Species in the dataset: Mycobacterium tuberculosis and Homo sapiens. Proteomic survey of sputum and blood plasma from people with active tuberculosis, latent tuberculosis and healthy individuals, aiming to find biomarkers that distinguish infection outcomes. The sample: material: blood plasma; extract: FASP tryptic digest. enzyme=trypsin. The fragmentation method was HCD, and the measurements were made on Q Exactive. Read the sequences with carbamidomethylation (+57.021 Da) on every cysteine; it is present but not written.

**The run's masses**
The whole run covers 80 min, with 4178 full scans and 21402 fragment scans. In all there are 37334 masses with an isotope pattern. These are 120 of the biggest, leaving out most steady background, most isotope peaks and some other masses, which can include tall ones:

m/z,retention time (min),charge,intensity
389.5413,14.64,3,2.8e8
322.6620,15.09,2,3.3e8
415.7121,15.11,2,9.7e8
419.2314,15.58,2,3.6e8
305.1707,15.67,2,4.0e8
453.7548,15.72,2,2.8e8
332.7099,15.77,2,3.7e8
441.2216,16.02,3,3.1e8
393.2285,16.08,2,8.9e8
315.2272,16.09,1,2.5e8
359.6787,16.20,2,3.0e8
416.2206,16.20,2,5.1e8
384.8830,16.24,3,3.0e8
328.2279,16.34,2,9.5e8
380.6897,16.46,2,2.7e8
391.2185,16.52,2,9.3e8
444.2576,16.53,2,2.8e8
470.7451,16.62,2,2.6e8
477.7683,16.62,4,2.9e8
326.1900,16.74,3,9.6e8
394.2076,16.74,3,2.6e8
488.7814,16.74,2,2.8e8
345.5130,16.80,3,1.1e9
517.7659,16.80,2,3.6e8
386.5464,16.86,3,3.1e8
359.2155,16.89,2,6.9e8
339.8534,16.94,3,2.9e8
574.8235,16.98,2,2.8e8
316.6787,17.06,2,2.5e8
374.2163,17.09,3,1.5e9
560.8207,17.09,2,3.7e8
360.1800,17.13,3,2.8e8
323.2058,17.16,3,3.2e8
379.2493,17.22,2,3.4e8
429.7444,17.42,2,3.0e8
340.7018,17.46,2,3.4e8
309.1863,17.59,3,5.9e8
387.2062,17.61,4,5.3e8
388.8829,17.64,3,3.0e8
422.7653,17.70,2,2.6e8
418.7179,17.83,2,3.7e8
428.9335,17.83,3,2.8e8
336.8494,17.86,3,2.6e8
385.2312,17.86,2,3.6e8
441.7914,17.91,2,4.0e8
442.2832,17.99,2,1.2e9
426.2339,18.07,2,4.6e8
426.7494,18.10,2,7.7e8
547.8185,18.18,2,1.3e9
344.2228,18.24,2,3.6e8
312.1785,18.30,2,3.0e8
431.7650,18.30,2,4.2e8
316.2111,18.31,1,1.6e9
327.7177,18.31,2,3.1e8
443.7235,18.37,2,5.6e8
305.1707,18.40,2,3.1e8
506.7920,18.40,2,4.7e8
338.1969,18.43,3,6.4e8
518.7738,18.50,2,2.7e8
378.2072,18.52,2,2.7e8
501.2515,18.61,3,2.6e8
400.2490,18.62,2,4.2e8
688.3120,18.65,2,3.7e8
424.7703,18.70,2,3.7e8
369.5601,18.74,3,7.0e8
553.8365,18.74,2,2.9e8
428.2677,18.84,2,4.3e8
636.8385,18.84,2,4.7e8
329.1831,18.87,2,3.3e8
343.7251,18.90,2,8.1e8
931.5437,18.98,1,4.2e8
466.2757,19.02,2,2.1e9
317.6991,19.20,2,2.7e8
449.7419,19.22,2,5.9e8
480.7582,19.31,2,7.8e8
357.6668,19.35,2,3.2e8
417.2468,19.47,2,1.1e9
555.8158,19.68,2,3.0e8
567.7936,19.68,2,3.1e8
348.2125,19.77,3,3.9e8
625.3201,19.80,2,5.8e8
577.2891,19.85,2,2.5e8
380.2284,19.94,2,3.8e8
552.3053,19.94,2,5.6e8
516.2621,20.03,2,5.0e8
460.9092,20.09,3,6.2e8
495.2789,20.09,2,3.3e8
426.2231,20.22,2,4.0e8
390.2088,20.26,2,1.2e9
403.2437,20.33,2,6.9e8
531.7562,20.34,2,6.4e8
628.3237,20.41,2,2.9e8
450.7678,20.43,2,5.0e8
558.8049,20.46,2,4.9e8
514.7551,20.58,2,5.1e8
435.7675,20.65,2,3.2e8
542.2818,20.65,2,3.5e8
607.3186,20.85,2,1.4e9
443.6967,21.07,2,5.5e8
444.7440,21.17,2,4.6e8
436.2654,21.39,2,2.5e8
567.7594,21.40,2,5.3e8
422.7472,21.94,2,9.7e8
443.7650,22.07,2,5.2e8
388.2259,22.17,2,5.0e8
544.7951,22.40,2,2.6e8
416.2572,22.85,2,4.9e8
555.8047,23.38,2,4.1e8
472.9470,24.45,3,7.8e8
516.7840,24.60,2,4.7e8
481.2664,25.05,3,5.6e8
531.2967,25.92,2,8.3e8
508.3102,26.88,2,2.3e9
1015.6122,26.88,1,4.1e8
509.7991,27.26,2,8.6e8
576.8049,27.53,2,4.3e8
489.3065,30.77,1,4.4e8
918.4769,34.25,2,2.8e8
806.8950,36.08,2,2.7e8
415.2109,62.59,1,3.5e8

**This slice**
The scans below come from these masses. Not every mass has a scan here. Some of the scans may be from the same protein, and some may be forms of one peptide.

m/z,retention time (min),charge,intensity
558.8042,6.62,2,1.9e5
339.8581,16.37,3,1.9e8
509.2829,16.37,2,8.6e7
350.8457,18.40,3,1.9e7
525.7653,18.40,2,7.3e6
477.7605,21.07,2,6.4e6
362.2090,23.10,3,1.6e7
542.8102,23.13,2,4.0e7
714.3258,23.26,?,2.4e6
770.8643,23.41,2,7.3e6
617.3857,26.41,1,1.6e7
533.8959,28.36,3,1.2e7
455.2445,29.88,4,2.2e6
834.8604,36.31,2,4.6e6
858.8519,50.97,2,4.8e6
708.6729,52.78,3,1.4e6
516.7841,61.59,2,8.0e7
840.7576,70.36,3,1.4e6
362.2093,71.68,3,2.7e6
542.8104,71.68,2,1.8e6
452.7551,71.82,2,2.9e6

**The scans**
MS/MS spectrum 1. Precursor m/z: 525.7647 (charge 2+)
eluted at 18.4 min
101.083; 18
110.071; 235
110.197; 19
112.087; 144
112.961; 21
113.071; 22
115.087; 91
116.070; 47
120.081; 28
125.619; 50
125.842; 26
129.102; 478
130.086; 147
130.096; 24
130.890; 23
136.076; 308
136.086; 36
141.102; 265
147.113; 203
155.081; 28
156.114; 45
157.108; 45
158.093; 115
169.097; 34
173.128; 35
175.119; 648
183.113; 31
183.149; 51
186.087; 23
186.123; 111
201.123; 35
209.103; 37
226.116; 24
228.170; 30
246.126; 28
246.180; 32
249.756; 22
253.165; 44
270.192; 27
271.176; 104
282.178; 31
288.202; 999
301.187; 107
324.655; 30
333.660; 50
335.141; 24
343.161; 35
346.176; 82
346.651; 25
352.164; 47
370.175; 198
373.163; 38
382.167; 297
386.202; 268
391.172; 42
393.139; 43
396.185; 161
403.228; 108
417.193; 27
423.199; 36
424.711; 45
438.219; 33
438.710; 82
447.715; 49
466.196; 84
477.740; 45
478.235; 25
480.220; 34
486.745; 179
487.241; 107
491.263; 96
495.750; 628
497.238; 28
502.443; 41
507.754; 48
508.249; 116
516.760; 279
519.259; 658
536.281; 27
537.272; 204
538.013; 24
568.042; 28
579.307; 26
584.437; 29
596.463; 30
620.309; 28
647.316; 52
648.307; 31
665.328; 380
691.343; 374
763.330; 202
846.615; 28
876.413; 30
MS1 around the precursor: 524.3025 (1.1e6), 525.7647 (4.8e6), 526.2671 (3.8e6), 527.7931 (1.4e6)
Annotated peaks:
175.119,y1
536.281,y4
665.328,y5
271.176,b3
386.202,b4
876.413,b8
438.710,b8^2+
157.108,y1-H2O
158.093,y1-NH3
519.259,y4-NH3
647.316,y5-H2O
324.655,y5-NH3^2+
763.330,y6-NH3
382.167,y6-NH3^2+
417.193,y7-H2O^2+
183.113,b2-NH3
253.165,b3-H2O
497.238,b5-H2O
516.760,parent-H2O^2+
112.087,R-NH3 immonium
120.081,F immonium
Assignment: KAADEDVFR [90%]
Protein: Probable helicase senataxin (SETX, Q7Z333)

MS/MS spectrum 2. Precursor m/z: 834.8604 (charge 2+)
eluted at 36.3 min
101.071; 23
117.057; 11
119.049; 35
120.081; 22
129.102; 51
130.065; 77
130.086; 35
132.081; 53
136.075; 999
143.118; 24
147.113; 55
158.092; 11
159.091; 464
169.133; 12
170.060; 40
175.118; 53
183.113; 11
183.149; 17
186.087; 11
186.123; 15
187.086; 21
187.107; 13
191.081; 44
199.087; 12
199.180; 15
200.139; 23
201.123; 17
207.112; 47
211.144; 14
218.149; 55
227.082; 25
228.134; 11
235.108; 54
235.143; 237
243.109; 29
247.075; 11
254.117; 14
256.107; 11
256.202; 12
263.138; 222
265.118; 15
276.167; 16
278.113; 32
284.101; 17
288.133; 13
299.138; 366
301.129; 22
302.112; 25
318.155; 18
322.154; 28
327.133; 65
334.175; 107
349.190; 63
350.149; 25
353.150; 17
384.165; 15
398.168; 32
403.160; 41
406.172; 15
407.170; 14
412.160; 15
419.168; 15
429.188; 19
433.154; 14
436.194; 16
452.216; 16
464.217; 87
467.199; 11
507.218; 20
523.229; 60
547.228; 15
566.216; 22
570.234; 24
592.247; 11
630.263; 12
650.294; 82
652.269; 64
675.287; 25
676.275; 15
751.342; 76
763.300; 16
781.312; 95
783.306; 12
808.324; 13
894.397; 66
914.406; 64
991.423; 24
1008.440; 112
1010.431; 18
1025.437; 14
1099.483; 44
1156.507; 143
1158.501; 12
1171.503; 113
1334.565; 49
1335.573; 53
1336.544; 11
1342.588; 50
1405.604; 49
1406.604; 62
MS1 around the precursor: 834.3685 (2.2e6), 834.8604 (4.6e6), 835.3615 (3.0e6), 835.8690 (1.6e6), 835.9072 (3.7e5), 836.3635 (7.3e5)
Annotated peaks:
147.113,y1
218.149,y2
349.190,y3
464.217,y4
650.294,y5
751.342,y6
914.406,y7
1099.483,y9
1156.507,y10
1342.588,y11
327.133,b2
570.234,b4
129.102,y1-H2O
130.086,y1-NH3
200.139,y2-H2O
201.123,y2-NH3
1025.437,y8-NH3
299.138,a2
158.092,GQ-CO internal
186.087,GQ internal
243.109,GGQ internal
247.075,DM internal
265.118,YT internal
288.133,TW internal
301.129,WGG internal
302.112,WD internal
322.154,YW-CO internal
350.149,YW internal
403.160,TWD internal
406.172,GGQY internal
407.170,YWG internal
429.188,WGGQ internal
433.154,WDM internal
101.071,Q immonium
136.075,Y immonium
159.091,W immonium
Assignment: YYWGGQYTWDMAK [99%]
Protein: Fibrinogen beta chain (FGB, P02675)
Apparently also in the isolation window: VYAYYNLEESCTR/2 at m/z 834.37, with y1 175.118, b2 263.138, y2 276.167, b3 334.175, y3 436.194, y4 523.229, y5 652.269, y6 781.312, y7 894.397, y8 1008.440, y9 1171.503, y10 1334.565, y11 1405.604

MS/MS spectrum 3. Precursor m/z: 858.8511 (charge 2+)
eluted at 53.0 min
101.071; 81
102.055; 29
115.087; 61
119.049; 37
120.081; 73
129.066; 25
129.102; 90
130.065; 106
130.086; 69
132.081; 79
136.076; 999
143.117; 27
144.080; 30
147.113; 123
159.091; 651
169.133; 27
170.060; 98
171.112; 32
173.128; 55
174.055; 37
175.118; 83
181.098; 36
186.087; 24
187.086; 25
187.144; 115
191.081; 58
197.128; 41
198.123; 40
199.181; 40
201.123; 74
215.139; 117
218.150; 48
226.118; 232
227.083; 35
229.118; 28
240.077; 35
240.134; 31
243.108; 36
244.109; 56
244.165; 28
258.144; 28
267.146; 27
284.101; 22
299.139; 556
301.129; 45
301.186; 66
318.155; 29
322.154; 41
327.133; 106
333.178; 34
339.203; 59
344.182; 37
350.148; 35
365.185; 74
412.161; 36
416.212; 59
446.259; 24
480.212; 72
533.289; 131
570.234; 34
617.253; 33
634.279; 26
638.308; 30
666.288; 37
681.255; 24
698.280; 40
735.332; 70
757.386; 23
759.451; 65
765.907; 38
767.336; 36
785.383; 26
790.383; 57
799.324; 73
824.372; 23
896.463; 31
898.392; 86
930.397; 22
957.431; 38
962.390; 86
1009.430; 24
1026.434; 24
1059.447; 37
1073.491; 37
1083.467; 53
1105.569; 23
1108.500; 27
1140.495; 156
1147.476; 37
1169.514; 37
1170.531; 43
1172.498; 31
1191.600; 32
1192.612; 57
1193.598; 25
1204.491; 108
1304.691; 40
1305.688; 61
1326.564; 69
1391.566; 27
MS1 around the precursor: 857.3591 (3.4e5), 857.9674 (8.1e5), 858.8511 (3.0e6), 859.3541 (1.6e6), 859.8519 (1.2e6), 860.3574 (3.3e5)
Against scan 2, this peptide measures about 47.98 Da heavier. Recurring here: scan 2's b2, b4, y1 and y2. Shifted by that mass: scan 2's y5 to 698.280, y6 to 799.324, y7 to 962.390, y9 to 1147.476, y10 to 1204.491.
Annotated peaks:
147.113,y1
218.150,y2
365.185,y3
480.212,y4
698.280,y5
799.324,y6
962.390,y7
1147.476,y9
1204.491,y10
327.133,b2
570.234,b4
129.102,y1-H2O
130.086,y1-NH3
201.123,y2-NH3
301.186,y3-CH4SO
416.212,y4-CH4SO
634.279,y5-CH4SO
681.255,y5-NH3
735.332,y6-CH4SO
898.392,y7-CH4SO
1083.467,y9-CH4SO
1140.495,y10-CH4SO
1326.564,y11-CH4SO
299.139,a2
186.087,GQ internal
243.108,GGQ internal
244.109,WG internal
301.129,WGG internal
322.154,YW-CO internal
350.148,YW internal
101.071,Q immonium
136.076,Y immonium
159.091,W immonium
Assignment: YYWGGQYTW(diox)DM(ox)AK [90%]
Protein: Fibrinogen beta chain (FGB, P02675)

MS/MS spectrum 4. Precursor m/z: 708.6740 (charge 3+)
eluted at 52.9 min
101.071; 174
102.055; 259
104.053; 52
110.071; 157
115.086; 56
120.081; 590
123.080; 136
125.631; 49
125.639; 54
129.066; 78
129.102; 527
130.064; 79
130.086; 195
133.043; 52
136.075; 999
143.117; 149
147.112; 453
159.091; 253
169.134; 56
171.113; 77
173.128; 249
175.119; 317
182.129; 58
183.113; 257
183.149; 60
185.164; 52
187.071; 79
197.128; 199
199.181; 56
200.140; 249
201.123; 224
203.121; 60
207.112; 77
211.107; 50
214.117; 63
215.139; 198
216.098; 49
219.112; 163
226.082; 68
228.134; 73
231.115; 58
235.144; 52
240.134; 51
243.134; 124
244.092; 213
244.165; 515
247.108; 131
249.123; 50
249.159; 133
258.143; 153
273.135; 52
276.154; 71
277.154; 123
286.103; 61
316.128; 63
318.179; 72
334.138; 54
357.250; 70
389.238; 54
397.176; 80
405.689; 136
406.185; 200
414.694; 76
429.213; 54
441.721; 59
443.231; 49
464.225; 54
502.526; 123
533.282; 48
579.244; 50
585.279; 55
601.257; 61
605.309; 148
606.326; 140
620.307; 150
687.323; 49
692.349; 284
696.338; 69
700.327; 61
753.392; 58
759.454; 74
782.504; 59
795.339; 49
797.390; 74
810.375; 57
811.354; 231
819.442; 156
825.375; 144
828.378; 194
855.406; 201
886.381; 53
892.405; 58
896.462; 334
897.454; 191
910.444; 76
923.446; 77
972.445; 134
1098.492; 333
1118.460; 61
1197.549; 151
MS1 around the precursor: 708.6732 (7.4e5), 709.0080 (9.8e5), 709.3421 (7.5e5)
Annotated peaks:
147.112,y1
276.154,y2
389.238,y3
605.309,y5
692.349,y6
855.406,y7
1098.492,y9
1197.549,y10
228.134,b2
828.378,b7
414.694,b7^2+
464.225,b8^2+
129.102,y1-H2O
130.086,y1-NH3
258.143,y2-H2O
211.107,b2-NH3
696.338,b6-H2O
810.375,b7-H2O
811.354,b7-NH3
405.689,b7-H2O^2+
406.185,b7-NH3^2+
101.071,a1
200.140,a2
102.055,E immonium
136.075,Y immonium
Assignment: QVKDNENVVNEYSSELEK [99%]
Protein: Fibrinogen beta chain (FGB, P02675)

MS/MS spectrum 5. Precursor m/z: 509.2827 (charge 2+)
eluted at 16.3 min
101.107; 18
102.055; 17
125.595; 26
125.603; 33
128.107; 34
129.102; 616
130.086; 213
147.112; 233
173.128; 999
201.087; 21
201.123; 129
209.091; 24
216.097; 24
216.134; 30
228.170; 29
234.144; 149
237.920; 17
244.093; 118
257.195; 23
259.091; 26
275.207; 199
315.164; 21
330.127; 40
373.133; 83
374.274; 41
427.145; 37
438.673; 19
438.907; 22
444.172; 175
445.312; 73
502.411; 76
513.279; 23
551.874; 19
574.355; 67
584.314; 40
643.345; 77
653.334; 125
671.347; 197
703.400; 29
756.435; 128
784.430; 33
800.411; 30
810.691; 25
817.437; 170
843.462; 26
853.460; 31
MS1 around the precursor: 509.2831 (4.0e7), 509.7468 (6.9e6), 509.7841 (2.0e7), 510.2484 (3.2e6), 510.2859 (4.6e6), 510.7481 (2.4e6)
Annotated peaks:
147.112,y1
275.207,y2
374.274,y3
445.312,y4
574.355,y5
703.400,y6
817.437,y7
201.123,b2
315.164,b3
129.102,y1-H2O
130.086,y1-NH3
257.195,y2-H2O
800.411,y7-NH3
173.128,a2
201.087,EA internal
216.097,NE-CO internal
228.170,VK internal
244.093,NE internal
259.091,EE internal
330.127,EEA internal
373.133,NEE internal
444.172,NEEA internal
101.107,K immonium
102.055,E immonium
Assignment: SLNEEAVKK [99%]
Protein: Alpha-2-macroglobulin (A2M, P01023)

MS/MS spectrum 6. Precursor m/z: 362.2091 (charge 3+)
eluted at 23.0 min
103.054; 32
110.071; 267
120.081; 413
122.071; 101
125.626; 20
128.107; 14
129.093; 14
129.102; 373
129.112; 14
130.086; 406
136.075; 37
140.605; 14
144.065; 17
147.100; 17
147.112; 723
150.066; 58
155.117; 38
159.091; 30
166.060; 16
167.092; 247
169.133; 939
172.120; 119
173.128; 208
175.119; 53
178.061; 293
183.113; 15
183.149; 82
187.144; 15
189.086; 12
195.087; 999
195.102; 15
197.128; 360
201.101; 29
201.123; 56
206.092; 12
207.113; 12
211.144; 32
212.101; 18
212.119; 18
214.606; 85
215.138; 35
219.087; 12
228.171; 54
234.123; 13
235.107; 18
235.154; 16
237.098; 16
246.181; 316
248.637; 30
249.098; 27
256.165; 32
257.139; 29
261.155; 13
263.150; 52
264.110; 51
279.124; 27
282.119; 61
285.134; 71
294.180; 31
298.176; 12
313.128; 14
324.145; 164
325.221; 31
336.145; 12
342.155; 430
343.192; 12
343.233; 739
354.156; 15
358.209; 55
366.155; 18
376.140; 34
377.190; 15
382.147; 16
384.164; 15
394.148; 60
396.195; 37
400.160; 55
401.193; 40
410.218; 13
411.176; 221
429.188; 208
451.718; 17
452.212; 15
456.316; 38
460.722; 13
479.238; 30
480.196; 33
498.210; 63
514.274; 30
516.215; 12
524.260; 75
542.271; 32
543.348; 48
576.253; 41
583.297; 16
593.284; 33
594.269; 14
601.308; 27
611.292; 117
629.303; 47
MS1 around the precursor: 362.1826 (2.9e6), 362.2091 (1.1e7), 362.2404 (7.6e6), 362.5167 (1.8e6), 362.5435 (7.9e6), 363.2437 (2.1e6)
Annotated peaks:
147.112,y1
246.181,y2
343.233,y3
172.120,y3^2+
456.316,y4
543.348,y5
195.087,b2
342.155,b3
429.188,b4
542.271,b5
629.303,b6
129.102,y1-H2O
130.086,y1-NH3
228.171,y2-H2O
325.221,y3-H2O
324.145,b3-H2O
411.176,b4-H2O
206.092,b4-H2O^2+
524.260,b5-H2O
611.292,b6-H2O
167.092,a2
401.193,a4
514.274,a5
601.308,a6
169.133,PV-CO internal
173.128,SI-CO internal
183.113,SI-H2O internal
183.149,IP-CO internal
197.128,PV internal
201.123,SI internal
207.113,FS-CO internal
211.144,IP internal
235.107,FS internal
257.139,HF-CO internal
285.134,HF internal
298.176,SIP internal
110.071,H immonium
120.081,F immonium
Assignment: GHFSISIPVK [99%]
Protein: Alpha-2-macroglobulin (A2M, P01023)

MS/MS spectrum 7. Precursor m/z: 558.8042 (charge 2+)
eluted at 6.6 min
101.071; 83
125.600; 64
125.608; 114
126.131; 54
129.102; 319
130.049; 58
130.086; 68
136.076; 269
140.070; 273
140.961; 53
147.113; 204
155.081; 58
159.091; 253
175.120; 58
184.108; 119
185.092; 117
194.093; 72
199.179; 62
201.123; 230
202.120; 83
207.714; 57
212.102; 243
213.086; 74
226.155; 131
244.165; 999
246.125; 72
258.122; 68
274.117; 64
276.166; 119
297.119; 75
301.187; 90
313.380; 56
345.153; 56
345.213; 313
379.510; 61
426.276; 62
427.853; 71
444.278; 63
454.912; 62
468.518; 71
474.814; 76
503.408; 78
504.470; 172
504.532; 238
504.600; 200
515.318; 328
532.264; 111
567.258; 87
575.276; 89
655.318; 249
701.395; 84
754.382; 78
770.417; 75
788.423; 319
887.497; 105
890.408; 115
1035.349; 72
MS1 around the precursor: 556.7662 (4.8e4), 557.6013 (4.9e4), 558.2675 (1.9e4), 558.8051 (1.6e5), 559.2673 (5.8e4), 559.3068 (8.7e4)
Annotated peaks:
147.113,y1
244.165,y2
345.213,y3
444.278,y4
515.318,y5
701.395,y6
788.423,y7
887.497,y8
129.102,y1-H2O
130.086,y1-NH3
226.155,y2-H2O
770.417,y7-H2O
212.102,b2-H2O
213.086,b2-NH3
655.318,b6-H2O
754.382,b7-H2O
101.071,a1
202.120,a2
301.187,a3
201.123,TV internal
246.125,SW-CO internal
258.122,WA internal
274.117,SW internal
345.153,SWA internal
159.091,W immonium
Assignment: QTVSWAVTPK [99%]
Protein: Alpha-2-macroglobulin (A2M, P01023)

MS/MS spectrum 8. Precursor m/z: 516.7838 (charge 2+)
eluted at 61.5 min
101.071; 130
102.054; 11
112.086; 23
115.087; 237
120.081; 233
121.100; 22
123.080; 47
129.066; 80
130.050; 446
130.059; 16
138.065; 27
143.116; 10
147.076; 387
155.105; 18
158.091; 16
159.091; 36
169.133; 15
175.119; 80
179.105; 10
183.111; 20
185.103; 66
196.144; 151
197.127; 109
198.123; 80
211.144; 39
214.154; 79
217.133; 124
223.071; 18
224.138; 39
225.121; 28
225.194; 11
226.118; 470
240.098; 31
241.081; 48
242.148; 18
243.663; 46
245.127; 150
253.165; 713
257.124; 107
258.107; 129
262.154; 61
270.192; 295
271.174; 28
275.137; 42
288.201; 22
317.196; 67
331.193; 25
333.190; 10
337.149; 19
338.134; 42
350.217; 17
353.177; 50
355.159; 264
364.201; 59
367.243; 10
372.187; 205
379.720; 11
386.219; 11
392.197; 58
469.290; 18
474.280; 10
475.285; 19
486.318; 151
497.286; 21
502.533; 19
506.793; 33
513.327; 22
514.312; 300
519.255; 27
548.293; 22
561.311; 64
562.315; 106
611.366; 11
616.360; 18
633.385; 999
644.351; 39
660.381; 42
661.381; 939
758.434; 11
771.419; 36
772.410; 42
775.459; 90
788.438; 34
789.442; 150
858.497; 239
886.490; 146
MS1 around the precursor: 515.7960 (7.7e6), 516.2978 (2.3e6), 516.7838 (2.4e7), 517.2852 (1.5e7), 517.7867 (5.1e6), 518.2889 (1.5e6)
Annotated peaks:
147.076,y1
275.137,y2
372.187,y3
519.255,y4
270.192,b2
367.243,b3
514.312,b4
661.381,b5
331.193,b5^2+
758.434,b6
379.720,b6^2+
886.490,b7
129.066,y1-H2O
130.050,y1-NH3
257.124,y2-H2O
258.107,y2-NH3
355.159,y3-NH3
253.165,b2-NH3
350.217,b3-NH3
497.286,b4-NH3
644.351,b5-NH3
486.318,a4
633.385,a5
858.497,a7
198.123,PQ-CO internal
217.133,PF-CO internal
226.118,PQ internal
245.127,PF internal
392.197,PFF internal
548.293,RPFF internal
101.071,Q immonium
112.086,R-NH3 immonium
120.081,F immonium
Assignment: IRPFFPQQ [99%]
Protein: Fibrinogen beta chain (FGB, P02675)
Apparently also in the isolation window: QIQVSWLR/2 at m/z 515.29, with y1 175.119, b2 242.148, y2 288.201, y3 474.280, y4 561.311, y5 660.381, y6 788.438

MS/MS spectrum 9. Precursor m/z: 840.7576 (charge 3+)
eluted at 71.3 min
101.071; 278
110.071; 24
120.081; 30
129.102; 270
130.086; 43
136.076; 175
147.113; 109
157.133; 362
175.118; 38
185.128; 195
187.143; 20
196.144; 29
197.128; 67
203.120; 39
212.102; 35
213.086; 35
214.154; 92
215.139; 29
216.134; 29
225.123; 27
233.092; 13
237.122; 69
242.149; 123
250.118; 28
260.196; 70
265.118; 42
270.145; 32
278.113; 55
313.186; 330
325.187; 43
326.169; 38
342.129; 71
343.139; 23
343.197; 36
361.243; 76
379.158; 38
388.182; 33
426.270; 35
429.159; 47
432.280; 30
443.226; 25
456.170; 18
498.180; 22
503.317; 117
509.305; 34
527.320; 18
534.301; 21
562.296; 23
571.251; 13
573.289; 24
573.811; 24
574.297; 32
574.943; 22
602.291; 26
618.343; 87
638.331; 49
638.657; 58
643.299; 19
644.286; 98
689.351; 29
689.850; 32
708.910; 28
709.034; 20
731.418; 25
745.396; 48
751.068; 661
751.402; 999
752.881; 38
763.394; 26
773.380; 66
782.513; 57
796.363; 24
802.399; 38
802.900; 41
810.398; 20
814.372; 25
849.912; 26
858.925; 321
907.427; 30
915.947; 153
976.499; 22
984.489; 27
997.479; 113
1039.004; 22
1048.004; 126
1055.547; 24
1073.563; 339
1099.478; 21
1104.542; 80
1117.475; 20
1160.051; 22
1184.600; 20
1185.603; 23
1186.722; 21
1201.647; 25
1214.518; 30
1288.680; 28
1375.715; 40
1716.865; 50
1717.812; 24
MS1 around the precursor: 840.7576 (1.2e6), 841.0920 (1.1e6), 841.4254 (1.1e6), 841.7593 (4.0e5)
Annotated peaks:
147.113,y1
260.196,y2
361.243,y3
432.280,y4
503.317,y5
618.343,y6
1073.563,y10
1201.647,y11
1288.680,y12
1375.715,y13
752.881,y14^2+
810.398,y15^2+
858.925,y16^2+
915.947,y17^2+
997.479,y18^2+
1048.004,y19^2+
1104.542,y20^2+
185.128,b2
313.186,b3
426.270,b4
527.320,b5
129.102,y1-H2O
130.086,y1-NH3
1055.547,y10-H2O
849.912,y16-H2O^2+
907.427,y17-NH3^2+
1039.004,y19-H2O^2+
1160.051,y21-NH3^2+
509.305,b5-H2O
157.133,a2
187.143,LT-CO internal
197.128,LT-H2O internal
212.102,NP internal
213.086,PD internal
214.154,IQ-CO internal
215.139,LT internal
216.134,SK internal
237.122,TY-CO internal
242.149,IQ internal
250.118,YN-CO internal
265.118,TY internal
278.113,YN internal
325.187,QLT-H2O internal
342.129,PDE internal
343.197,QLT internal
379.158,TYN internal
429.159,PDES internal
456.170,NPDE internal
571.251,PNMID internal
644.286,PDESSK internal
101.071,Q immonium
136.076,Y immonium
Assignment: AIQLTYNPDESSKPNMIDAATLK [99%]
Protein: Fibrinogen gamma chain (FGG, P02679)

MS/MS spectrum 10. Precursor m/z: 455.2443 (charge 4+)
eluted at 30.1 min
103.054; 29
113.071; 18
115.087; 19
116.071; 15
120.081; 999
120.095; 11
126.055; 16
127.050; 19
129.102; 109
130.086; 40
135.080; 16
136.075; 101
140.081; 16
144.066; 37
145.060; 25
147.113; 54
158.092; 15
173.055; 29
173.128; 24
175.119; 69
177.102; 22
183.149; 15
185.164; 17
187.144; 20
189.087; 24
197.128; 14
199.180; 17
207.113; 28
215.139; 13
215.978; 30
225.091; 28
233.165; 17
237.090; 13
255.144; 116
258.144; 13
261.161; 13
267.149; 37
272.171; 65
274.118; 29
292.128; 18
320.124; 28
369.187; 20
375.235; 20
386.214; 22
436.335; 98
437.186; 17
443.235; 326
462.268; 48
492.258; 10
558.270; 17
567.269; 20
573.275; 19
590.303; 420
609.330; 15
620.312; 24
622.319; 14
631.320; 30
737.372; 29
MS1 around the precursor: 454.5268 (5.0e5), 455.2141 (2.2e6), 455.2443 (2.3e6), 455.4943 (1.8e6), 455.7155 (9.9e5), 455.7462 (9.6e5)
Annotated peaks:
147.113,y1
631.320,y11^2+
129.102,y1-H2O
130.086,y1-NH3
258.144,y2-H2O
622.319,y11-H2O^2+
375.235,b7-H2O^2+
189.087,a2
Assignment: DTVIKPLLVEPEGLEK and a calcium ion in place of two protons (+37.947 Da), position not fixed by the fragments [35%]
Protein: Alpha-2-macroglobulin (A2M, P01023), if the peptide is right

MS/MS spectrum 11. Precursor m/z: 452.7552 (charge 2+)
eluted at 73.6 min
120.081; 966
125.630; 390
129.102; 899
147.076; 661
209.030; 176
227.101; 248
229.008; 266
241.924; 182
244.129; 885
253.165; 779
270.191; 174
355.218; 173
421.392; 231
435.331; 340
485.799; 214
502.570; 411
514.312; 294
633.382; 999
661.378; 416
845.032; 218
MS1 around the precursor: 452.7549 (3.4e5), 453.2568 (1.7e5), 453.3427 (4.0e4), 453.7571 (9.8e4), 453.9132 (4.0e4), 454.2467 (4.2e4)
Against scan 8, this peptide measures about 128.06 Da lighter. The peaks in common include that scan's b2, b4, b5 and y1. Shifted by that mass: scan 8's y3 to 244.129 (y2 here).
Annotated peaks:
147.076,y1
244.129,y2
270.191,b2
514.312,b4
661.378,b5
227.101,y2-NH3
253.165,b2-NH3
633.382,a5
120.081,F immonium
Assignment: IRPFFPQ [98%]
Protein: Fibrinogen beta chain (FGB, P02675)

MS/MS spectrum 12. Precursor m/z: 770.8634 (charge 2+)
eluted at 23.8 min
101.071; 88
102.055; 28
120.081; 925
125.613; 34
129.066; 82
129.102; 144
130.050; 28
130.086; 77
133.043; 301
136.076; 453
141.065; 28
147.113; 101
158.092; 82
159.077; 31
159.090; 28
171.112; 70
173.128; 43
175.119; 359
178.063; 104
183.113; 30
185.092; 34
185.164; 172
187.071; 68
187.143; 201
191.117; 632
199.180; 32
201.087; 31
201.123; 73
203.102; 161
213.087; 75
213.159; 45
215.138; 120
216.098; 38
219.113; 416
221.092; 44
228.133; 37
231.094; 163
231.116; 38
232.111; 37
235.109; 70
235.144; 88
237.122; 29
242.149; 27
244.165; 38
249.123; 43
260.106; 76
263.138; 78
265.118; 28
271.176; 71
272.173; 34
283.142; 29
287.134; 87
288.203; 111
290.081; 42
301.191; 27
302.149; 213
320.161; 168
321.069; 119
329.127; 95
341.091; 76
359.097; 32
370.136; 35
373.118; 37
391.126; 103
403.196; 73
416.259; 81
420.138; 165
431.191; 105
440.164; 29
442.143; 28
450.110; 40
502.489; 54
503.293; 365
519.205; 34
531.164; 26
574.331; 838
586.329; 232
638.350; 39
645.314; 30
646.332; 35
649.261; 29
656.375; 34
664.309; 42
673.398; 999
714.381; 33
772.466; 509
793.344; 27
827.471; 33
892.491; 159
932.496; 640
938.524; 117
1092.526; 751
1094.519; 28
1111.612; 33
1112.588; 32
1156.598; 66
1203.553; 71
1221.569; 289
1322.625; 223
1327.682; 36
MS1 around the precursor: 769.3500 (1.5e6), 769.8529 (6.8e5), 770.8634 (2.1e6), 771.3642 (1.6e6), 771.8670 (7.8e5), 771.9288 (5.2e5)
Annotated peaks:
175.119,y1
288.203,y2
416.259,y3
503.293,y4
574.331,y5
673.398,y6
772.466,y7
932.496,y8
1092.526,y9
1221.569,y10
1322.625,y11
219.113,b2
320.161,b3
158.092,y1-NH3
271.176,y2-NH3
656.375,y6-NH3
1203.553,y10-H2O
302.149,b3-H2O
431.191,b4-H2O
191.117,a2
141.065,AS-H2O internal
159.077,AS internal
171.112,VA internal
216.098,SQ internal
232.111,CV-CO internal
242.149,QL internal
249.123,FT internal
260.106,CV internal
287.134,ASQ internal
290.081,EC internal
321.069,CC internal
373.118,TEC-H2O internal
391.126,TEC internal
420.138,CCV internal
450.110,ECC internal
519.205,CCVV internal
101.071,Q immonium
102.055,E immonium
120.081,F immonium
133.043,C(cam) immonium
Assignment: AFTECCVVASQLR [99%]
Protein: Complement C5 (C5, P01031)

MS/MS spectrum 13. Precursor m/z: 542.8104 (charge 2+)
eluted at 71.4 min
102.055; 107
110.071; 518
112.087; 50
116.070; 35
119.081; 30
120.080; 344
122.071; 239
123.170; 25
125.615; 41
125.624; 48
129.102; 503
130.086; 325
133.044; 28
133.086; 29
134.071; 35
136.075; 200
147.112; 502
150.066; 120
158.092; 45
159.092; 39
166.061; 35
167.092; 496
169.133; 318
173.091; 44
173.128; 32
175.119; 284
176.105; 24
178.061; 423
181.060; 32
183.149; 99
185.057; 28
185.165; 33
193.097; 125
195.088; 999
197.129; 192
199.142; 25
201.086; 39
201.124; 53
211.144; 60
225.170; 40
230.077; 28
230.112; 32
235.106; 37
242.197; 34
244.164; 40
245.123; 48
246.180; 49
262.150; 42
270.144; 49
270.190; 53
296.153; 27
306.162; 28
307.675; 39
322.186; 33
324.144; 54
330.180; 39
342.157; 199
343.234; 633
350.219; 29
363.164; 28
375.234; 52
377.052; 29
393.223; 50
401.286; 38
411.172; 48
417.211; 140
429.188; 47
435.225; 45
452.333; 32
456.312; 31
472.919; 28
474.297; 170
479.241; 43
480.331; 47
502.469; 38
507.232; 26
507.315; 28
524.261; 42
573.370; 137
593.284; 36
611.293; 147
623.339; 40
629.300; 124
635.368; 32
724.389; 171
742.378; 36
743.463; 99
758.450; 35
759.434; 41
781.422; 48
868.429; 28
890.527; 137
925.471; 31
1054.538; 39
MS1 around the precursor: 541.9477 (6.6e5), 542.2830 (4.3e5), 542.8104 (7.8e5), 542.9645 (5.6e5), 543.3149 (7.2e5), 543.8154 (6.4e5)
The same neutral mass as scan 6, in a different charge state, but 48 min later. The peaks in common include scan 6's b2, b3, b4, b6, y1, y2, y3 and y4.
Annotated peaks:
147.112,y1
246.180,y2
343.234,y3
456.312,y4
743.463,y7
890.527,y8
195.088,b2
342.157,b3
429.188,b4
629.300,b6
742.378,b7
129.102,y1-H2O
130.086,y1-NH3
324.144,b3-H2O
411.172,b4-H2O
524.261,b5-H2O
611.293,b6-H2O
724.389,b7-H2O
167.092,a2
169.133,PV-CO internal
173.128,SI-CO internal
183.149,IP-CO internal
197.129,PV internal
201.124,SI internal
211.144,IP internal
235.106,FS internal
435.225,FSIS internal
110.071,H immonium
120.080,F immonium
Assignment: GHFSISIPVK [99%]
Protein: Alpha-2-macroglobulin (A2M, P01023)

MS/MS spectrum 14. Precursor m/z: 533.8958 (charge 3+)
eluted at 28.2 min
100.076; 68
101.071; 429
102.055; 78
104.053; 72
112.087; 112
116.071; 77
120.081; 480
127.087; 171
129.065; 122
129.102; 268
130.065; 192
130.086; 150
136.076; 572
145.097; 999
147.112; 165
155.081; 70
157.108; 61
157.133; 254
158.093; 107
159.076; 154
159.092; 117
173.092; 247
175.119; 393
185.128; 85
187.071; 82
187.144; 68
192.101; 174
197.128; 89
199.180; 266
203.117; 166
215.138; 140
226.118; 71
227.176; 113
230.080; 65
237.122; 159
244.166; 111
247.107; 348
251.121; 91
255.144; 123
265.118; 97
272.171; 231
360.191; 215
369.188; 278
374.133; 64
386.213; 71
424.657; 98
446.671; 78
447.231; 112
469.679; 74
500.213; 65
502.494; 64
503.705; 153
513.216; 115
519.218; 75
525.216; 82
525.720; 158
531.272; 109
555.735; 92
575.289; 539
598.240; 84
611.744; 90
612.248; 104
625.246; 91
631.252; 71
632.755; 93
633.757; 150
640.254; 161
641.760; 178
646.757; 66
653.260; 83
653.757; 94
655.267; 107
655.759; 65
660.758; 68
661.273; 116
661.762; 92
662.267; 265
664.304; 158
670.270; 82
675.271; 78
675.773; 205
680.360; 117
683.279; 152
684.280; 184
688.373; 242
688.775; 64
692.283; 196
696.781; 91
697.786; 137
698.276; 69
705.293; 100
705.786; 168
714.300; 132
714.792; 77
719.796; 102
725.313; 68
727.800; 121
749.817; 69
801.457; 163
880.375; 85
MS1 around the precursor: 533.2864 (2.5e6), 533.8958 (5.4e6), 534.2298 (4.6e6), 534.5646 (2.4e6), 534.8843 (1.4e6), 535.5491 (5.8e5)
Annotated peaks:
175.119,y1
272.171,y2
386.213,y3
714.300,y11^2+
749.817,y12^2+
500.213,y12^3+
173.092,b2
157.108,y1-H2O
158.093,y1-NH3
255.144,y2-NH3
369.188,y3-NH3
611.744,y9-NH3^2+
655.267,y10-NH3^2+
705.293,y11-H2O^2+
705.786,y11-NH3^2+
155.081,b2-H2O
145.097,a2
101.071,Q immonium
112.087,R-NH3 immonium
120.081,F immonium
136.076,Y immonium
612.248,y9-NH3^2+ isotope
Assignment: TATSEYQTFFNPR with a calcium ion in place of two protons (+37.947 Da) (unlocalised) [90%]
Protein: Prothrombin (F2, P00734)

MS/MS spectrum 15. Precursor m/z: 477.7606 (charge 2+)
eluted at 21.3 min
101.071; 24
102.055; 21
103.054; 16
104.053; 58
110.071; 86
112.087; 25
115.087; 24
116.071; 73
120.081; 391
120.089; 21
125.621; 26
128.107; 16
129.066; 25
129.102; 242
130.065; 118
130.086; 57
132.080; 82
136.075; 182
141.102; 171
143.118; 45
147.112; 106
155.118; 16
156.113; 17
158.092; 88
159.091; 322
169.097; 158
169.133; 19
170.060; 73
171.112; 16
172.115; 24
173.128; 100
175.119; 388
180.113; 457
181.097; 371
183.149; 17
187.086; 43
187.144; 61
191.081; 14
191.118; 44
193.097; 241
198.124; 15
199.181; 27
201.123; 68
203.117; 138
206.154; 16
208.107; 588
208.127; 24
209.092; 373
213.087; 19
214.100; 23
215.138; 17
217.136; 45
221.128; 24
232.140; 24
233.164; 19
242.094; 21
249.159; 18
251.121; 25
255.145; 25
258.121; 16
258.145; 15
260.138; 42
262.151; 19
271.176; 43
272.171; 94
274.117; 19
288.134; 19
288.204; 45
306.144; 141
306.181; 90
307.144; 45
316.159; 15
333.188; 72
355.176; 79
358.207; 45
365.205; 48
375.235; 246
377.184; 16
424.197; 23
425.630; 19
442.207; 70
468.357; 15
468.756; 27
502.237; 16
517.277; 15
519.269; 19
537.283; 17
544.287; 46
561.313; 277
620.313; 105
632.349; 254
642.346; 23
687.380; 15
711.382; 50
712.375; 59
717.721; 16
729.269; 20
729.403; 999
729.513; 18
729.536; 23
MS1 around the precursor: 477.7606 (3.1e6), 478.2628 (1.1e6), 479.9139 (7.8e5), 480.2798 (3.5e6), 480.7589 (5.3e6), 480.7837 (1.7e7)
Annotated peaks:
175.119,y1
288.204,y2
375.235,y3
561.313,y4
632.349,y5
729.403,y6
365.205,y6^2+
158.092,y1-NH3
271.176,y2-NH3
358.207,y3-NH3
544.287,y4-NH3
712.375,y6-NH3
208.107,b2-H2O
209.092,b2-NH3
306.144,b3-NH3
377.184,b4-NH3
101.071,a1
198.124,a2
468.756,parent-H2O^2+
141.102,PA-CO internal
169.097,PA internal
173.128,SI-CO internal
201.123,SI internal
258.121,AW internal
274.117,WS internal
355.176,PAW internal
442.207,PAWS internal
112.087,R-NH3 immonium
159.091,W immonium
Assignment: QPPAWSIR [99%]
Protein: Selenoprotein P (SELENOP, P49908)

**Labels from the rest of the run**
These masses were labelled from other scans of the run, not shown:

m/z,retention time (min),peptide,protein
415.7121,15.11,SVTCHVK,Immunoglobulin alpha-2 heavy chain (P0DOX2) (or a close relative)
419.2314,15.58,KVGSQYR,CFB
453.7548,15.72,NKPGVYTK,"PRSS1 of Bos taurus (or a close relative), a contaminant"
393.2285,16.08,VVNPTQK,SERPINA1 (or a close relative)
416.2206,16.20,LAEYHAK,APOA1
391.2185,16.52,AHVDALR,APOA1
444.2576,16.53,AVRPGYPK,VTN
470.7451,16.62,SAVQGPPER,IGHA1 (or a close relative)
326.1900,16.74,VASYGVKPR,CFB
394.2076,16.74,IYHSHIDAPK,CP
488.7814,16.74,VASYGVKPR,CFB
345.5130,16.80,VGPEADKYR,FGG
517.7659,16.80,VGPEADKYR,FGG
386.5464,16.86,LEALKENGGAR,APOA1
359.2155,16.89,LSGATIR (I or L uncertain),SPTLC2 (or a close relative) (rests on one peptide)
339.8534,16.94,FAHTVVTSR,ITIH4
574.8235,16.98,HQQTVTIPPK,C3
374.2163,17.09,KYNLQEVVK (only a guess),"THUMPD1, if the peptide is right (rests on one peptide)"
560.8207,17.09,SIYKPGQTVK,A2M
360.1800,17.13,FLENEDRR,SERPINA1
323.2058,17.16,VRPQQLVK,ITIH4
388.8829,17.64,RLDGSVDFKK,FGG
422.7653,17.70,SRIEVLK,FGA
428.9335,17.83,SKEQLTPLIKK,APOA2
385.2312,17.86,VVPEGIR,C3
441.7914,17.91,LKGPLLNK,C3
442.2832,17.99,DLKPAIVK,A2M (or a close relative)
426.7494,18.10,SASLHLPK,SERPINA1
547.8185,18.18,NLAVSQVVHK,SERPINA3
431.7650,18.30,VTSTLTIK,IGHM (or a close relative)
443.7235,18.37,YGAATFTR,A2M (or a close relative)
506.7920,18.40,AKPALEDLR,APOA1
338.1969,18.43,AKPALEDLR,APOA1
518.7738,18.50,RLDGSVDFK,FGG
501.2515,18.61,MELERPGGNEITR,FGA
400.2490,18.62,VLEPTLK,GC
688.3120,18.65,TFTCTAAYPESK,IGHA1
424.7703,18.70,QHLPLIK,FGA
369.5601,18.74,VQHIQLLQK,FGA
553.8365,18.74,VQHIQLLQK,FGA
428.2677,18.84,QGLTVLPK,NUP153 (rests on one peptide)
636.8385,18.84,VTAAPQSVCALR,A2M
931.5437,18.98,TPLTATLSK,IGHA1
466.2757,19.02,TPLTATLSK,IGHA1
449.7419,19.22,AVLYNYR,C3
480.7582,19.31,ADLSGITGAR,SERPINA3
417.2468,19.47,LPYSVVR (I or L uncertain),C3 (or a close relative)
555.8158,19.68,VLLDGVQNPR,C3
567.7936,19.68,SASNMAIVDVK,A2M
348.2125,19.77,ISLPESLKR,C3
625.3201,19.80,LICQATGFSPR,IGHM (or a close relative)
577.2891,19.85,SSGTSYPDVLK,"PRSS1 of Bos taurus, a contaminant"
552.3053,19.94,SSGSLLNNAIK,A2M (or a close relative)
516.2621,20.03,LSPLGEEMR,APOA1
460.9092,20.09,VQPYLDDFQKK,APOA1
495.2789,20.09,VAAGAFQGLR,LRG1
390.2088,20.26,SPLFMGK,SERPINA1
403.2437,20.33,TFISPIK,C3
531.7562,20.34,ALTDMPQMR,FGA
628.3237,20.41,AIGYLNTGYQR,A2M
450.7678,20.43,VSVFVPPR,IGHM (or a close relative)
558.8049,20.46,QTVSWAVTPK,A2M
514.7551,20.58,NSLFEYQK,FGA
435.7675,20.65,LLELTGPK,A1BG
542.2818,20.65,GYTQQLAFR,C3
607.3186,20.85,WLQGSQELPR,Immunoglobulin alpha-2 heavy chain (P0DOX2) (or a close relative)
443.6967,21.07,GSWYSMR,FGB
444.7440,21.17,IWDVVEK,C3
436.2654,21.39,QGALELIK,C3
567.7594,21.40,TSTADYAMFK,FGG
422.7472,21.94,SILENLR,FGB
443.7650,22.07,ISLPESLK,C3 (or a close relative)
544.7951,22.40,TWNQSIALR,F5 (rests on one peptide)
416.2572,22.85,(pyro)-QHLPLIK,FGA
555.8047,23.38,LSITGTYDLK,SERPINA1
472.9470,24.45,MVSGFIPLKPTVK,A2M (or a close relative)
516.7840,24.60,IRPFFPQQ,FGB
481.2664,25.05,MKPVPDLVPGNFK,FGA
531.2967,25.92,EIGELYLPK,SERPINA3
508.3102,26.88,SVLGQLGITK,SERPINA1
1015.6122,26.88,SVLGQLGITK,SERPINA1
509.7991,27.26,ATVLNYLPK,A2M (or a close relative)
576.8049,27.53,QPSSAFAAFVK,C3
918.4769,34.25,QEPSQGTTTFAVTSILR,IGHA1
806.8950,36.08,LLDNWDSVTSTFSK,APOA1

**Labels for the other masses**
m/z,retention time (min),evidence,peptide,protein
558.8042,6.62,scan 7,QTVSWAVTPK,A2M
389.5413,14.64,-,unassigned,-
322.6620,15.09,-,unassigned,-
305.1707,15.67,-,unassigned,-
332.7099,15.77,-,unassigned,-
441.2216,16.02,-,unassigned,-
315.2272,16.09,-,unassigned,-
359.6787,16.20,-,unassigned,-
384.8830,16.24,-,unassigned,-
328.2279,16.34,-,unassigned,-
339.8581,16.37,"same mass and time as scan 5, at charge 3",SLNEEAVKK,A2M
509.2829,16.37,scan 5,SLNEEAVKK,A2M
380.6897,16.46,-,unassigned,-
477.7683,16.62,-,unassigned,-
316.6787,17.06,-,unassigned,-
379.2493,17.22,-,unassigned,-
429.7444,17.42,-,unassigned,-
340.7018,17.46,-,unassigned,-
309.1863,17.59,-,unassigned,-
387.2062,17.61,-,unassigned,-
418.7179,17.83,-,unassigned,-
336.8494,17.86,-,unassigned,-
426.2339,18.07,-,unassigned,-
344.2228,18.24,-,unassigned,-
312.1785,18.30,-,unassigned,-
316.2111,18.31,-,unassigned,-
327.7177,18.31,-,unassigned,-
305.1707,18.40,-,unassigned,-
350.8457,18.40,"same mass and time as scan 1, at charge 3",KAADEDVFR,SETX
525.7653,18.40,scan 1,KAADEDVFR,SETX
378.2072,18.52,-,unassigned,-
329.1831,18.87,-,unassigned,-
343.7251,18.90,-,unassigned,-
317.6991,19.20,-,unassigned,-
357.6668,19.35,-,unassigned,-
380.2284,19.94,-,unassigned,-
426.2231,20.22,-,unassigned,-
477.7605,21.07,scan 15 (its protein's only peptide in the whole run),QPPAWSIR,SELENOP (rests on one peptide)
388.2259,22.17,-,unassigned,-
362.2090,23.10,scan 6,GHFSISIPVK,A2M
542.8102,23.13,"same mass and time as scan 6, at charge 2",GHFSISIPVK,A2M
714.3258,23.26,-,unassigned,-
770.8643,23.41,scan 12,AFTECCVVASQLR,C5
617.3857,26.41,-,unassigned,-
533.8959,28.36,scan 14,TATSEYQTFFNPR with a calcium ion in place of two protons (+37.947 Da); the site is not settled,F2
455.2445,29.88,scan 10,"DTVIKPLLVEPEGLEK, carrying a calcium ion in place of two protons (+37.947 Da) at an undetermined site (only a guess)","A2M, if the peptide is right"
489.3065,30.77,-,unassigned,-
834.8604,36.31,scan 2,YYWGGQYTWDMAK,FGB
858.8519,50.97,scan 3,YYWGGQYTW(diox)DM(ox)AK,FGB
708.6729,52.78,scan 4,QVKDNENVVNEYSSELEK,FGB
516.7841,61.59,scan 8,IRPFFPQQ,FGB
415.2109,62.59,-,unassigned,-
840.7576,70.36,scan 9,AIQLTYNPDESSKPNMIDAATLK,FGG
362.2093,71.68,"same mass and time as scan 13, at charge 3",GHFSISIPVK,A2M
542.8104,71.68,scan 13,GHFSISIPVK,A2M
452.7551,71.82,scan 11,IRPFFPQ,FGB

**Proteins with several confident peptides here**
- Scans 2, 3, 4, 8 and 11: 4 peptides of Fibrinogen beta chain (FGB, P02675). These scans cover residues 161-178, 446-458 and 484-491 of its 491 residues.
- Scans 5, 6, 7 and 13: 3 peptides of Alpha-2-macroglobulin (A2M, P01023). These scans cover residues 522-531, 854-863 and 1169-1177 of its 1474 residues. Scan 10 may belong here too.